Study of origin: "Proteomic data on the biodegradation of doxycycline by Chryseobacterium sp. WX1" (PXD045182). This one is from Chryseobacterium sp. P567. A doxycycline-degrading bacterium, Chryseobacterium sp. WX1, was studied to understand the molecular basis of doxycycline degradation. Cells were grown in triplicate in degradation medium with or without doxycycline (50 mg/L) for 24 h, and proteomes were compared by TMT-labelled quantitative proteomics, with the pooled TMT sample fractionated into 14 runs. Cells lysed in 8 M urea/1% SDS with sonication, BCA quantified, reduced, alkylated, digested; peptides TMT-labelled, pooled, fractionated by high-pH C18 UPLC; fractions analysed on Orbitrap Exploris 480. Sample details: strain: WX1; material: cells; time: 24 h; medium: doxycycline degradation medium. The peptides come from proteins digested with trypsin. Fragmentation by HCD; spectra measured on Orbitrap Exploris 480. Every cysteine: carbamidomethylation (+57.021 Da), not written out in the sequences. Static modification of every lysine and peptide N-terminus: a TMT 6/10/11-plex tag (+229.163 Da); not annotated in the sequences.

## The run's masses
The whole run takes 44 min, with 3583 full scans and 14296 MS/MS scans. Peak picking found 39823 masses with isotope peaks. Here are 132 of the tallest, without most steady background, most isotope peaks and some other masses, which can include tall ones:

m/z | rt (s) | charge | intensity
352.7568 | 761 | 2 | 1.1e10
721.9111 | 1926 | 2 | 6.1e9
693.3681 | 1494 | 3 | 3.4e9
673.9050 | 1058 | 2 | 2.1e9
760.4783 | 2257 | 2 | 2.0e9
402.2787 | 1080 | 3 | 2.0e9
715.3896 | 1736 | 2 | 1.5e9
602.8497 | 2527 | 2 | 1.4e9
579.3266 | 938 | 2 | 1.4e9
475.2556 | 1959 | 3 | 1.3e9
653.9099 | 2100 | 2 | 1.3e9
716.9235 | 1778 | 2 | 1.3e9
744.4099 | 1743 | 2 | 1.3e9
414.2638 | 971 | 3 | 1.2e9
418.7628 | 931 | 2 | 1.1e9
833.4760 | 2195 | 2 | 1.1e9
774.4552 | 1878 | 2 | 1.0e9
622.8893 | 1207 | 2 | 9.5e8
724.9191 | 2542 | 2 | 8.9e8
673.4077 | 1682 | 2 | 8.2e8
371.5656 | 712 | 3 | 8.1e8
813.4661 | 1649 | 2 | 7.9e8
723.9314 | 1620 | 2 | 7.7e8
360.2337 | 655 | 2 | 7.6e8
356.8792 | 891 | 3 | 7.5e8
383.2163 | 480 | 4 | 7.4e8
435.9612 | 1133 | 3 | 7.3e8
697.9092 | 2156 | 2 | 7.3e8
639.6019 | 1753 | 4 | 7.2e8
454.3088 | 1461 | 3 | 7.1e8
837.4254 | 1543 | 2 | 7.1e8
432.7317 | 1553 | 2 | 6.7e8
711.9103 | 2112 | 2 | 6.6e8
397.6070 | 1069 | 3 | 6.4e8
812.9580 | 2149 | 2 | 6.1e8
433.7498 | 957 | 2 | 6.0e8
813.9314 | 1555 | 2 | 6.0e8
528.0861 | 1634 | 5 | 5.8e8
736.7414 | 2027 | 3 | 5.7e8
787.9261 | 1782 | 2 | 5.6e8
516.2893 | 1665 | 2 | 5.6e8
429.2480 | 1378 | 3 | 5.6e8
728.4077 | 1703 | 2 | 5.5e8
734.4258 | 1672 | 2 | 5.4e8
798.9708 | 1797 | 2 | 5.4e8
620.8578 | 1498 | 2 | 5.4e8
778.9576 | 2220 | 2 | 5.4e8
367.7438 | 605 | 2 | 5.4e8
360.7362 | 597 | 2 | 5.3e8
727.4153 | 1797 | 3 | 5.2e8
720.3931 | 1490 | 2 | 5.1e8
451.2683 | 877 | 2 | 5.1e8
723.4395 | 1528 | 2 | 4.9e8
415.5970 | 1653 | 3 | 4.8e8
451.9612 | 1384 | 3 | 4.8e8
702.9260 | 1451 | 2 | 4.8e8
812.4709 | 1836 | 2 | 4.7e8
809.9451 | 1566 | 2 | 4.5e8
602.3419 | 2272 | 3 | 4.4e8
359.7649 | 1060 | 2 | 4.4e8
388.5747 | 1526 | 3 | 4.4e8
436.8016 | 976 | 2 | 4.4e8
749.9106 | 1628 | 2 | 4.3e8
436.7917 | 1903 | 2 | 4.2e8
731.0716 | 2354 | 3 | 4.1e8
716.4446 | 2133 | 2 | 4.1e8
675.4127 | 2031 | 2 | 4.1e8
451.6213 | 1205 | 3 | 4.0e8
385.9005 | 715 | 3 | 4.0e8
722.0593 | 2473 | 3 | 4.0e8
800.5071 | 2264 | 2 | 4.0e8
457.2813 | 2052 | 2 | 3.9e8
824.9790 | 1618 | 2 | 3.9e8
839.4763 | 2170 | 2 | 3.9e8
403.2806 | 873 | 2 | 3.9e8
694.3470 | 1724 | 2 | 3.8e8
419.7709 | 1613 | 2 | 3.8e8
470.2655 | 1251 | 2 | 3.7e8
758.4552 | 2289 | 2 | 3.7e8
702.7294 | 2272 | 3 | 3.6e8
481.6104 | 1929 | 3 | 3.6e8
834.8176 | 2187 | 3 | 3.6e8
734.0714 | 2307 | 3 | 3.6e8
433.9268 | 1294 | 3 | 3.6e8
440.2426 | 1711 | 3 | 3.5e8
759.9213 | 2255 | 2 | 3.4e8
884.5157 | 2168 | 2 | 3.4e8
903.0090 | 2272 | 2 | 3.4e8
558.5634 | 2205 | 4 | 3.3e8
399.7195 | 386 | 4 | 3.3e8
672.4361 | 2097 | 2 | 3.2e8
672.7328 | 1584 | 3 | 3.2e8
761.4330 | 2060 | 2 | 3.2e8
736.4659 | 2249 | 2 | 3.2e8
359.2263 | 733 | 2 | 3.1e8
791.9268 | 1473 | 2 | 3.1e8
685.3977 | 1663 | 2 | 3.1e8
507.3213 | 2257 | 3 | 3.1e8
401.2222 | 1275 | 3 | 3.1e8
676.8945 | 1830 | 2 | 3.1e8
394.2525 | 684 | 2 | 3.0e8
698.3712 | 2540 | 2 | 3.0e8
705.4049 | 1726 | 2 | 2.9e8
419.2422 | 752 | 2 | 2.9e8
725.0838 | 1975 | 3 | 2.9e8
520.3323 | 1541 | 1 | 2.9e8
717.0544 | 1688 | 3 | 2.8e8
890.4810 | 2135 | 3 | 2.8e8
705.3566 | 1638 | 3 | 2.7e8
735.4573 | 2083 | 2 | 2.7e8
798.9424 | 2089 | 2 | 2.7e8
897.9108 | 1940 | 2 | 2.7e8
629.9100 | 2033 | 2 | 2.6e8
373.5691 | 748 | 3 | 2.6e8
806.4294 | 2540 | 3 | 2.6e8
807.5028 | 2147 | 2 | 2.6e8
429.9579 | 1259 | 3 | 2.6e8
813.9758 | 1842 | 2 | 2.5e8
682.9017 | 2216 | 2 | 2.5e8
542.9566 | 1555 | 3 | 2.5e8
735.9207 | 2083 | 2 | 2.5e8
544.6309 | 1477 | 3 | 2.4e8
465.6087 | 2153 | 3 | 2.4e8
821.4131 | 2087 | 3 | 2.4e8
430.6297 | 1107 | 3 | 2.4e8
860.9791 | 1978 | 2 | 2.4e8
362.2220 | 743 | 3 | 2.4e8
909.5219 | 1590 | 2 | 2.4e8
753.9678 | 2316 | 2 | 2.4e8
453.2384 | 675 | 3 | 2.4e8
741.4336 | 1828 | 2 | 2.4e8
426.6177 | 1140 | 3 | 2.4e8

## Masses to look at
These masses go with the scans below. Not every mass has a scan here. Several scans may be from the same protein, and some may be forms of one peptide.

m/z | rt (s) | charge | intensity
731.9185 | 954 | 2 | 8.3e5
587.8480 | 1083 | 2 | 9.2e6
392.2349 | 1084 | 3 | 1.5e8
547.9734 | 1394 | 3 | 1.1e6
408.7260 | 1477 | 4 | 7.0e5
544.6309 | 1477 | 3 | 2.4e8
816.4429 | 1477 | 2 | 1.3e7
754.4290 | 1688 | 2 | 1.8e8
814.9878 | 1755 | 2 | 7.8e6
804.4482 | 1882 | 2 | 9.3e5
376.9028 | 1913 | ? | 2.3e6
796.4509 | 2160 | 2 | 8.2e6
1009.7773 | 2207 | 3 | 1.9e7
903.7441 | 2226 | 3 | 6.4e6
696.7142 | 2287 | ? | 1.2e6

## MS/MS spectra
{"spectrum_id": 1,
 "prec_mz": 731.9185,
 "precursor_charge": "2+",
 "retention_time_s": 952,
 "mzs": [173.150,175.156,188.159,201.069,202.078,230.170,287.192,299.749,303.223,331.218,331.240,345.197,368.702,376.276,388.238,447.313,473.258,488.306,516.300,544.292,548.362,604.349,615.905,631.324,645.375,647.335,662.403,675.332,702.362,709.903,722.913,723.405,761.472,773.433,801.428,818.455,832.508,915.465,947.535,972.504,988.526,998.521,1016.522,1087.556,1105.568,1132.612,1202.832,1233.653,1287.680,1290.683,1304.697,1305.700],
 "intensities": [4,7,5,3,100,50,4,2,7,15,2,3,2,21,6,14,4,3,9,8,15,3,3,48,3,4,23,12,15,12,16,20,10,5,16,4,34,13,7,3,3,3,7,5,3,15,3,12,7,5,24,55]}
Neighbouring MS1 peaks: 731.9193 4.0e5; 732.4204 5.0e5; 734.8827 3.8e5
Fragment matches: 376.28 [y1+], 447.31 [y2+], 548.36 [y3+], 662.40 [y4+], 761.47 [y5+], 832.51 [y6+], 947.54 [y7+], 1132.61 [y9+], 331.22 [b1+], 388.24 [b2+], 516.30 [b3+], 631.32 [b4+], 702.36 [b5+], 801.43 [b6+], 915.47 [b7+], 1016.52 [b8+], 1087.56 [b9+], 645.38 [y4-NH3+], 303.22 [a1+], 488.31 [a3+], 773.43 [a6+], 988.53 [a8+], 722.91 [prec-H2O++], 723.41 [prec-NH3++], 230.17 [whole tag]
First choice: TGQDAVNTAK (prob. 0.99)

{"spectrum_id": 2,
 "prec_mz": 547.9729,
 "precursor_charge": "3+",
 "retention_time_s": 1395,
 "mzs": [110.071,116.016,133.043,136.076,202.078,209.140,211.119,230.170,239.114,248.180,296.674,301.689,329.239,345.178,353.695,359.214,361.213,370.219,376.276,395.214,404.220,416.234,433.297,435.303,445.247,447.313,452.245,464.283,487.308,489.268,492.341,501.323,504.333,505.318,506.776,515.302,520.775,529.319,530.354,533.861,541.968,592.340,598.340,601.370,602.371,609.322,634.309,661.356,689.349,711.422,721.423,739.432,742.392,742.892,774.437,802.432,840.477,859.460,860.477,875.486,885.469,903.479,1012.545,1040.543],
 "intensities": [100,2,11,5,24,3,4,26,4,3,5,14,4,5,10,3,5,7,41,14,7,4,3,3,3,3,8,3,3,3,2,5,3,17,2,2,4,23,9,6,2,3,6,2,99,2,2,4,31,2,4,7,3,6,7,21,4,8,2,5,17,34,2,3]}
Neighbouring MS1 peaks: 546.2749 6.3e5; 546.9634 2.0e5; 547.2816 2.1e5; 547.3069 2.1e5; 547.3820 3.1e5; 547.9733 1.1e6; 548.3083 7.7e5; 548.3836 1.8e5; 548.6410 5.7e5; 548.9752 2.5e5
Fragment matches: 376.28 [y1+], 505.32 [y2+], 602.37 [y3+], 301.69 [y3++], 739.43 [y4+], 370.22 [y4++], 840.48 [y5+], 359.21 [b1+], 416.23 [b2+], 529.32 [b3+], 689.35 [b4+], 802.43 [b5+], 903.48 [b6+], 1040.54 [b7+], 520.78 [b7++], 487.31 [y2-H2O+], 721.42 [y4-H2O+], 361.21 [y4-H2O++], 885.47 [b6-H2O+], 501.32 [a3+], 661.36 [a4+], 774.44 [a5+], 875.49 [a6+], 1012.55 [a7+], 541.97 [prec-H2O+++], 211.12 [internal-TH-CO], 239.11 [internal-TH], 110.07 [immonium H], 133.04 [immonium C(cam)], 230.17 [whole tag]
First choice: EGICITHPEK (prob. 0.99)

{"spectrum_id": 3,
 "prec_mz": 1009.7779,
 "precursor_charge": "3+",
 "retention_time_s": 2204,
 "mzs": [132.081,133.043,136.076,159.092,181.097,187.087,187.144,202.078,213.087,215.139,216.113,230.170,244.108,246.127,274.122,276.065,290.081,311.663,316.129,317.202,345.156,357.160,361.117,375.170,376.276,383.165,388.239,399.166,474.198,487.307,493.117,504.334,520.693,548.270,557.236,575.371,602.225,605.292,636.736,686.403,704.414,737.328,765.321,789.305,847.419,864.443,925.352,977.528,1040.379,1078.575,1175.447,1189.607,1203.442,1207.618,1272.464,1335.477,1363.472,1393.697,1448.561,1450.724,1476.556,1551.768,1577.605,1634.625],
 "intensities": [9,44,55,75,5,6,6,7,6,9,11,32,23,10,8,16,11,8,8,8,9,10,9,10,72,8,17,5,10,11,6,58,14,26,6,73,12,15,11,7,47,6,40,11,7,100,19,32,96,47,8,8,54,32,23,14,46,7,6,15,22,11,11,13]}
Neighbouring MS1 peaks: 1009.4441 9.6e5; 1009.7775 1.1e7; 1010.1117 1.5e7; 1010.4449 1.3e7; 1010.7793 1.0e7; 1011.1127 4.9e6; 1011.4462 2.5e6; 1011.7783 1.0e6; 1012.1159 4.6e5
Fragment matches: 376.28 [y1+], 504.33 [y2+], 575.37 [y3+], 704.41 [y4+], 864.44 [y5+], 977.53 [y6+], 1078.58 [y7+], 1207.62 [y8+], 1393.70 [y9+], 1450.72 [y10+], 1551.77 [y11+], 317.20 [b1+], 388.24 [b2+], 548.27 [b3+], 605.29 [b4+], 765.32 [b5+], 925.35 [b6+], 1040.38 [b7+], 1203.44 [b8+], 1363.47 [b9+], 1476.56 [b10+], 1577.61 [b11+], 1634.63 [b12+], 487.31 [y2-NH3+], 686.40 [y4-H2O+], 847.42 [y5-NH3+], 1189.61 [y8-H2O+], 737.33 [a5+], 1175.45 [a8+], 1335.48 [a9+], 1448.56 [a10+], 187.14 [internal-IT-CO], 215.14 [internal-IT], 216.11 [internal-GW-CO], 244.11 [internal-GW], 246.13 [internal-CI-CO], 274.12 [internal-CI], 276.07 [internal-CD], 290.08 [internal-CE], 316.13 [internal-WE], 345.16 [internal-TGW], 357.16 [internal-CIT-H2O], 361.12 [internal-CEA], 375.17 [internal-CIT], 474.20 [internal-TGWE], 493.12 [internal-GCCD], 133.04 [immonium C(cam)], 136.08 [immonium Y], 159.09 [immonium W], 230.17 [whole tag]
First choice: SACGCCDYCITGWETLCEAQK (prob. 0.99)

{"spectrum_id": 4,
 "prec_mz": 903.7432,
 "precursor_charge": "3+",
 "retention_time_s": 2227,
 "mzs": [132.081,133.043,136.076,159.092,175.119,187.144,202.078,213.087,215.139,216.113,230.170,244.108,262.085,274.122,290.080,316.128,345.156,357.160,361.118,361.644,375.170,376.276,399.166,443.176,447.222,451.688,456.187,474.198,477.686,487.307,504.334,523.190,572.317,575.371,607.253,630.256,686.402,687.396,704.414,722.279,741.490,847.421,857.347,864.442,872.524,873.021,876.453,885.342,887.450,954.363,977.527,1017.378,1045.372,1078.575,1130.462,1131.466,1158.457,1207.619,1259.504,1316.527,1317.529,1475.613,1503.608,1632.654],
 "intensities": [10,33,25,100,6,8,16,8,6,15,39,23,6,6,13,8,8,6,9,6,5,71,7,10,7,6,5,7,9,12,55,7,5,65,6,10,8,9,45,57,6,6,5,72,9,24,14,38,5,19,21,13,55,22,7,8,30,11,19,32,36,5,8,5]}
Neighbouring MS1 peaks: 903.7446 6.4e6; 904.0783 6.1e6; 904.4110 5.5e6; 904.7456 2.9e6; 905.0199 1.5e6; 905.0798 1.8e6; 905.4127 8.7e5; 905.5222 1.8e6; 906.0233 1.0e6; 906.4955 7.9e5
Against scan 3, this peptide measures about 318.10 Da lighter. Shared peaks include that scan's y1+, y2+, y3+, y4+, y5+, y6+, y7+ and y8+. Shifted by that mass: that scan's b5+ to 447.22 (b2+ here), b6+ to 607.25 (b3+ here), b7+ to 722.28 (b4+ here), b8+ to 885.34 (b5+ here), b9+ to 1045.37 (b6+ here).
Fragment matches: 376.28 [y1+], 504.33 [y2+], 575.37 [y3+], 704.41 [y4+], 864.44 [y5+], 977.53 [y6+], 1078.58 [y7+], 1207.62 [y8+], 447.22 [b2+], 607.25 [b3+], 722.28 [b4+], 885.34 [b5+], 1045.37 [b6+], 1158.46 [b7+], 1259.50 [b8+], 1316.53 [b9+], 487.31 [y2-NH3+], 686.40 [y4-H2O+], 847.42 [y5-NH3+], 857.35 [a5+], 1017.38 [a6+], 1130.46 [a7+], 187.14 [internal-IT-CO], 215.14 [internal-IT], 216.11 [internal-GW-CO], 244.11 [internal-GW], 262.09 [internal-CE-CO], 274.12 [internal-CI], 290.08 [internal-CE], 316.13 [internal-WE], 345.16 [internal-TGW], 357.16 [internal-CIT-H2O], 361.12 [internal-CEA], 375.17 [internal-CIT], 474.20 [internal-TGWE], 133.04 [immonium C(cam)], 136.08 [immonium Y], 159.09 [immonium W], 230.17 [whole tag], 1131.47 [a7+ isotope], 1317.53 [b9+ isotope]
First choice: GCCDYCITGWETLCEAQK (prob. 0.99)

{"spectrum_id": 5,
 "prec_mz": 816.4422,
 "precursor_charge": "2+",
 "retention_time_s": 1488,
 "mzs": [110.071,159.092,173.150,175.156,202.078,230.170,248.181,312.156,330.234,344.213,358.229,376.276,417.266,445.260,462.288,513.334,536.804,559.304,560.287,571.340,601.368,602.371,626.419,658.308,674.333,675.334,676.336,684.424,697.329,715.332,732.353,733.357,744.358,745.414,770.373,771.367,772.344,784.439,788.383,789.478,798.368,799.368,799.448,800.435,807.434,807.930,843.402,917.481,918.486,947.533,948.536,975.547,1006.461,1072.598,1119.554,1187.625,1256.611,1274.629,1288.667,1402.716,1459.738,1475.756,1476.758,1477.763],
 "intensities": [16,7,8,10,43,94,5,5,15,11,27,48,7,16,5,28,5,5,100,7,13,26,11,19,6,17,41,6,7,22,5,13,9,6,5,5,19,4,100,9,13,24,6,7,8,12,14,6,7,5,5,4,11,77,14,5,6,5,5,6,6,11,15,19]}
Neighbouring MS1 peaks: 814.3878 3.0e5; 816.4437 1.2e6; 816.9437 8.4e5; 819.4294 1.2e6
Fragment matches: 376.28 [y1+], 513.33 [y2+], 626.42 [y3+], 789.48 [y4+], 975.55 [y6+], 1072.60 [y7+], 536.80 [y7++], 1187.63 [y8+], 1288.67 [y9+], 344.21 [b1+], 445.26 [b2+], 560.29 [b3+], 843.40 [b6+], 1006.46 [b7+], 1119.55 [b8+], 1256.61 [b9+], 697.33 [b5-NH3+], 417.27 [a2+], 807.43 [prec-H2O++], 807.93 [prec-NH3++], 110.07 [immonium H], 230.17 [whole tag]
First choice: NTDPGEYLHK (prob. 0.99)

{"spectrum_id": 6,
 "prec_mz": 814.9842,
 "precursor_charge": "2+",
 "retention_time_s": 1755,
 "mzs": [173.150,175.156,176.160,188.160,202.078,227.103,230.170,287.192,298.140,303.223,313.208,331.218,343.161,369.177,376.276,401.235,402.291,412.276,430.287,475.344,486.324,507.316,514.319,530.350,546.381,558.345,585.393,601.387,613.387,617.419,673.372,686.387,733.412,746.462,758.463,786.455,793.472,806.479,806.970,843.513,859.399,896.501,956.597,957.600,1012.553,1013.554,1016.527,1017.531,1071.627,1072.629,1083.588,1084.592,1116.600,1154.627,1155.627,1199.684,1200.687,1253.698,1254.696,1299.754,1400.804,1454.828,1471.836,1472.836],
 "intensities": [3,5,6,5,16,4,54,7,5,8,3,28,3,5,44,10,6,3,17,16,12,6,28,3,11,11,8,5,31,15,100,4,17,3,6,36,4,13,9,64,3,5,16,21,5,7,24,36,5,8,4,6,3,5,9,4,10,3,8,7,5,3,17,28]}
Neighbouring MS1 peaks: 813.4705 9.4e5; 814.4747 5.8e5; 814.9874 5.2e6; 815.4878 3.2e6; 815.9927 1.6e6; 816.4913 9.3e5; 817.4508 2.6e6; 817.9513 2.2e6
Fragment matches: 376.28 [y1+], 475.34 [y2+], 546.38 [y3+], 617.42 [y4+], 746.46 [y5+], 843.51 [y6+], 956.60 [y7+], 1071.63 [y8+], 1199.68 [y9+], 331.22 [b1+], 430.29 [b2+], 558.35 [b3+], 673.37 [b4+], 786.46 [b5+], 1012.55 [b7+], 1083.59 [b8+], 1154.63 [b9+], 1253.70 [b10+], 412.28 [b2-H2O+], 303.22 [a1+], 402.29 [a2+], 530.35 [a3+], 758.46 [a5+], 806.48 [prec-NH3++], 227.10 [internal-PE], 298.14 [internal-PEA], 343.16 [internal-VQD], 369.18 [internal-PEAA], 230.17 [whole tag]
First choice: TVQDIPEAAVK (prob. 0.99)

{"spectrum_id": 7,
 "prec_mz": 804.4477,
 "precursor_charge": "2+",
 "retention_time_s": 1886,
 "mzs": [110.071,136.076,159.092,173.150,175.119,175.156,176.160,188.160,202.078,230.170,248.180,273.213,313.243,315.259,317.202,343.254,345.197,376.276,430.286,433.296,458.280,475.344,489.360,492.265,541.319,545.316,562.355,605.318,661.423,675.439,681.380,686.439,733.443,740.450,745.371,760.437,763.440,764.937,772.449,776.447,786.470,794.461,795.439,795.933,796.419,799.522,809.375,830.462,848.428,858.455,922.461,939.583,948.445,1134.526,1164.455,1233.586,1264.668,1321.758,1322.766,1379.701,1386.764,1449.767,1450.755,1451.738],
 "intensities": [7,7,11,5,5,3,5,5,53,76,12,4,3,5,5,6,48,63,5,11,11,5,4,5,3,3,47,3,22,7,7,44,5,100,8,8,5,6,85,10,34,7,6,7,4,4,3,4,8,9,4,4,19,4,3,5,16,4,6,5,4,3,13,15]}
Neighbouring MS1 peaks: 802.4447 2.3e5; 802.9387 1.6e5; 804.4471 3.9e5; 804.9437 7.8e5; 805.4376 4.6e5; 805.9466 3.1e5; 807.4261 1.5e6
Fragment matches: 376.28 [y1+], 433.30 [y2+], 686.44 [y5+], 799.52 [y6+], 345.20 [b1+], 458.28 [b2+], 605.32 [b3+], 809.38 [b5+], 922.46 [b6+], 939.58 [y8-CH4SO+], 541.32 [b3-CH4SO+], 745.37 [b5-CH4SO+], 858.46 [b6-CH4SO+], 317.20 [a1+], 430.29 [a2+], 772.45 [prec-CH4SO++], 795.44 [prec-H2O++], 795.93 [prec-NH3++], 230.17 [whole tag]
First choice: DLM[+15.9949]GM[+15.9949]IPGVGK (prob. 0.99)

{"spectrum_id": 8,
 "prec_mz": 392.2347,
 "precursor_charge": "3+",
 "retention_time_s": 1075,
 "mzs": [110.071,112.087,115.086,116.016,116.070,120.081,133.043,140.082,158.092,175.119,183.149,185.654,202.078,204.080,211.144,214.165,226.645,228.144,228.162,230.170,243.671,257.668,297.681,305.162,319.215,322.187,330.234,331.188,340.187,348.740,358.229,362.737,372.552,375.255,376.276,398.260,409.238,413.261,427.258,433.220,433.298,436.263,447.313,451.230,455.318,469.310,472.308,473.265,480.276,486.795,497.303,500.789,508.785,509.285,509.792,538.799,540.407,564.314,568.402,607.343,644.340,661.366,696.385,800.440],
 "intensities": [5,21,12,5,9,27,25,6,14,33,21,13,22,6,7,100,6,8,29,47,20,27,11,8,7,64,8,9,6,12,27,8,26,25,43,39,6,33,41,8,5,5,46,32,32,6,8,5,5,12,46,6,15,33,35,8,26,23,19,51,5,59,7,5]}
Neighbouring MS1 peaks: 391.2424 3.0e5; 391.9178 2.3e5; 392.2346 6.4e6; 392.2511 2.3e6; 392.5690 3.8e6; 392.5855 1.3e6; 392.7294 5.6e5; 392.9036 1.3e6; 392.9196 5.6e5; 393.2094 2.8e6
Fragment matches: 175.12 [y1+], 322.19 [y2+], 451.23 [y3+], 564.31 [y4+], 661.37 [y5+], 331.19 [y5++], 409.24 [y6++], 358.23 [b1+], 257.67 [b2++], 362.74 [b4++], 427.26 [b5++], 500.79 [b6++], 158.09 [y1-NH3+], 305.16 [y2-NH3+], 433.22 [y3-H2O+], 644.34 [y5-NH3+], 800.44 [y6-NH3+], 497.30 [b2-NH3+], 297.68 [b3-NH3++], 330.23 [a1+], 340.19 [internal-PLQ[+0.9840]], 112.09 [immonium R-NH3], 120.08 [immonium F], 230.17 [whole tag]
First choice: QRPLQ[+0.9840]FR (prob. 0.99)

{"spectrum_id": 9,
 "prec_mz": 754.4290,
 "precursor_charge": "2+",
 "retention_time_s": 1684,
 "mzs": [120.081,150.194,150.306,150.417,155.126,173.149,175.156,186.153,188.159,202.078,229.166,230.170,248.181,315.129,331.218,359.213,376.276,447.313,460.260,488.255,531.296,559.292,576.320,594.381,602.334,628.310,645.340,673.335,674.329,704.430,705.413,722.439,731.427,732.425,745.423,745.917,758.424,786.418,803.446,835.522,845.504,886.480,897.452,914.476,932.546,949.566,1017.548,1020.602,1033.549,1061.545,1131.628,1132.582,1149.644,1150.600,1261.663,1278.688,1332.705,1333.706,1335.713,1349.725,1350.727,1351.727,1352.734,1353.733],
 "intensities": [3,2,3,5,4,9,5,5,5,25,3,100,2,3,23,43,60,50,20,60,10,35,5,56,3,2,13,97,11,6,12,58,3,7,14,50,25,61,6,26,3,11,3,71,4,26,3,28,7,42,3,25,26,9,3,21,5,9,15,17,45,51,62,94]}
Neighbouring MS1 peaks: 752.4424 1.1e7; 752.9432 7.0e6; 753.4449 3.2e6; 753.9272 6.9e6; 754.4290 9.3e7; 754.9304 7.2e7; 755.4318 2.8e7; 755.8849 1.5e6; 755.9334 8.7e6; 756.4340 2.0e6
Fragment matches: 376.28 [y1+], 447.31 [y2+], 594.38 [y3+], 722.44 [y4+], 835.52 [y5+], 949.57 [y6+], 1020.60 [y7+], 1149.64 [y8+], 359.21 [b1+], 488.26 [b2+], 559.29 [b3+], 673.34 [b4+], 786.42 [b5+], 914.48 [b6+], 1061.55 [b7+], 1132.58 [b8+], 704.43 [y4-H2O+], 705.41 [y4-NH3+], 932.55 [y6-NH3+], 1131.63 [y8-H2O+], 897.45 [b6-NH3+], 331.22 [a1+], 460.26 [a2+], 531.30 [a3+], 645.34 [a4+], 758.42 [a5+], 886.48 [a6+], 1033.55 [a7+], 745.42 [prec-H2O++], 745.92 [prec-NH3++], 315.13 [internal-EAN], 120.08 [immonium F], 230.17 [whole tag]
First choice: EEANIQFAK (prob. 0.99)

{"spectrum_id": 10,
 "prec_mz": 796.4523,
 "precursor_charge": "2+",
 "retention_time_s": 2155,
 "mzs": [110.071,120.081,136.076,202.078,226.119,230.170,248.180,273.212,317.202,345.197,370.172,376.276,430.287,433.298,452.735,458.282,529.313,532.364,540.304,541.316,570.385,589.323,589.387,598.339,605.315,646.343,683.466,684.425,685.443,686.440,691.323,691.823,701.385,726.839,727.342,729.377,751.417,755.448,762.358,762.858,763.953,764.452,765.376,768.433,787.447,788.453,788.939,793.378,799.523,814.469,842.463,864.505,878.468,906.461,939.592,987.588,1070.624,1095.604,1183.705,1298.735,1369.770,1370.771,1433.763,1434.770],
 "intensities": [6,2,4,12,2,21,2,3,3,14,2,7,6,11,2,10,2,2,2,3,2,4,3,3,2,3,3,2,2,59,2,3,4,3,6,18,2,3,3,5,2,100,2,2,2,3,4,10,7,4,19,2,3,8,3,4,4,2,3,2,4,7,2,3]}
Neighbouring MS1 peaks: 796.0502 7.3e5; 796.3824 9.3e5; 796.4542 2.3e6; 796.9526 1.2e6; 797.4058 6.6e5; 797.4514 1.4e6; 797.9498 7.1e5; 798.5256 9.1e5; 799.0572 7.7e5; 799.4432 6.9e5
Against scan 7, this peptide measures about 15.99 Da lighter. Shared peaks include that scan's b1+, b2+, y1+, y2+, y5+ and y6+. Moved by the same mass: scan 7's b3+ to 589.32, b5+ to 793.38, b6+ to 906.46.
Fragment matches: 376.28 [y1+], 433.30 [y2+], 532.36 [y3+], 589.39 [y4+], 686.44 [y5+], 799.52 [y6+], 345.20 [b1+], 458.28 [b2+], 589.32 [b3+], 646.34 [b4+], 793.38 [b5+], 906.46 [b6+], 1070.62 [y9-CH4SO+], 1183.71 [y10-CH4SO+], 729.38 [b5-CH4SO+], 842.46 [b6-CH4SO+], 1095.60 [b9-CH4SO+], 317.20 [a1+], 430.29 [a2+], 878.47 [a6+], 764.45 [prec-CH4SO++], 787.45 [prec-H2O++], 230.17 [whole tag]
First choice: DLMGM[+15.9949]IPGVGK (prob. 0.65); alternatively DLM[+15.9949]GMIPGVGK (prob. 0.35)
Same sequence; the site is what is uncertain.

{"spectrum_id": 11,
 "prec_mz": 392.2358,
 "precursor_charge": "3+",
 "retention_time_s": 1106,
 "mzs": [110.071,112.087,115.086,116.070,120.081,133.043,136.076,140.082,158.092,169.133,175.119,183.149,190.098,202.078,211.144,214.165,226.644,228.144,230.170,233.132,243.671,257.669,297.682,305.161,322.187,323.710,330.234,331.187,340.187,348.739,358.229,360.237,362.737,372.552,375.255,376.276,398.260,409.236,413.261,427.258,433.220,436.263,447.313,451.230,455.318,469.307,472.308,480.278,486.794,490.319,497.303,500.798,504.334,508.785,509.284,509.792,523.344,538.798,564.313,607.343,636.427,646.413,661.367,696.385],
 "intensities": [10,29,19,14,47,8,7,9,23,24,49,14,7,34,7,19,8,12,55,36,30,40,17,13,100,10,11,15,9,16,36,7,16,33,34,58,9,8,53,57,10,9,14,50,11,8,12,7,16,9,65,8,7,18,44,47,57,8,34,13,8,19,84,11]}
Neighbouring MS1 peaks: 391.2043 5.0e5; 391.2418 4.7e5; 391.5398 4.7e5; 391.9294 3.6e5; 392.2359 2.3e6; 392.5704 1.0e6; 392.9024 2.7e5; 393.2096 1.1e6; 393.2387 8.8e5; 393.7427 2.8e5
The same precursor as scan 8. Recurring here: scan 8's b5++, y1+, y2+, y3+, y4+, y5+, y5++ and y6++.
Fragment matches: 175.12 [y1+], 322.19 [y2+], 451.23 [y3+], 564.31 [y4+], 661.37 [y5+], 331.19 [y5++], 409.24 [y6++], 358.23 [b1+], 257.67 [b2++], 362.74 [b4++], 427.26 [b5++], 158.09 [y1-NH3+], 305.16 [y2-NH3+], 433.22 [y3-H2O+], 497.30 [b2-NH3+], 297.68 [b3-NH3++], 330.23 [a1+], 183.15 [internal-PL-CO], 211.14 [internal-PL], 340.19 [internal-PLQ[+0.9840]], 112.09 [immonium R-NH3], 120.08 [immonium F], 230.17 [whole tag]
First choice: QRPLQ[+0.9840]FR (prob. 0.99)

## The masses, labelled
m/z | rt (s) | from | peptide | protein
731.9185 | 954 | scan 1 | TGQDAVNTAK | ffh
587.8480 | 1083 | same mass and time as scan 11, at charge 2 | QRPLQ[+0.9840]FR | gldK
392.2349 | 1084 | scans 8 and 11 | QRPLQ[+0.9840]FR | gldK
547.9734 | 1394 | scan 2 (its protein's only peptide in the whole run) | EGICITHPEK | Histidine kinase (A0A0N0ZSW9) (rests on one peptide)
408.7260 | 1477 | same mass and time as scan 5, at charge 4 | NTDPGEYLHK | adhP
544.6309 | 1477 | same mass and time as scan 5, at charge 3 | NTDPGEYLHK | adhP
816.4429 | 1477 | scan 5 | NTDPGEYLHK | adhP
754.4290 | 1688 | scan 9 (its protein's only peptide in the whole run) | EEANIQFAK | PglZ domain-containing protein (A0A411DJM0) (rests on one peptide)
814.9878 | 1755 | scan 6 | TVQDIPEAAVK | gldK
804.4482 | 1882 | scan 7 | DLM[+15.9949]GM[+15.9949]IPGVGK | ffh
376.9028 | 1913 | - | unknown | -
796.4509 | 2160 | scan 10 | DLMGM[+15.9949]IPGVGK (site uncertain) | ffh
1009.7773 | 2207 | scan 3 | SACGCCDYCITGWETLCEAQK | adhP
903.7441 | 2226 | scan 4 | GCCDYCITGWETLCEAQK | adhP
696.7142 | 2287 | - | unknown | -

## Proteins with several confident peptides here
- Scans 1, 7 and 10: 2 peptides of Signal recognition particle protein (ffh, A0A411DI84, Chryseobacterium indologenes). These scans cover residues 224-233 and 347-357 of its 453 residues.
- Scans 3, 4 and 5: 3 peptides of alcohol dehydrogenase (adhP, A0A411DJ47, Chryseobacterium indologenes). These scans cover residues 94-114 and 221-230 of its 344 residues.
- Scans 6, 8 and 11: 2 peptides of Gliding motility lipoprotein GldK (gldK, A0AAD0YZ93, Chryseobacterium indologenes). These scans cover residues 308-314 and 457-467 of its 473 residues.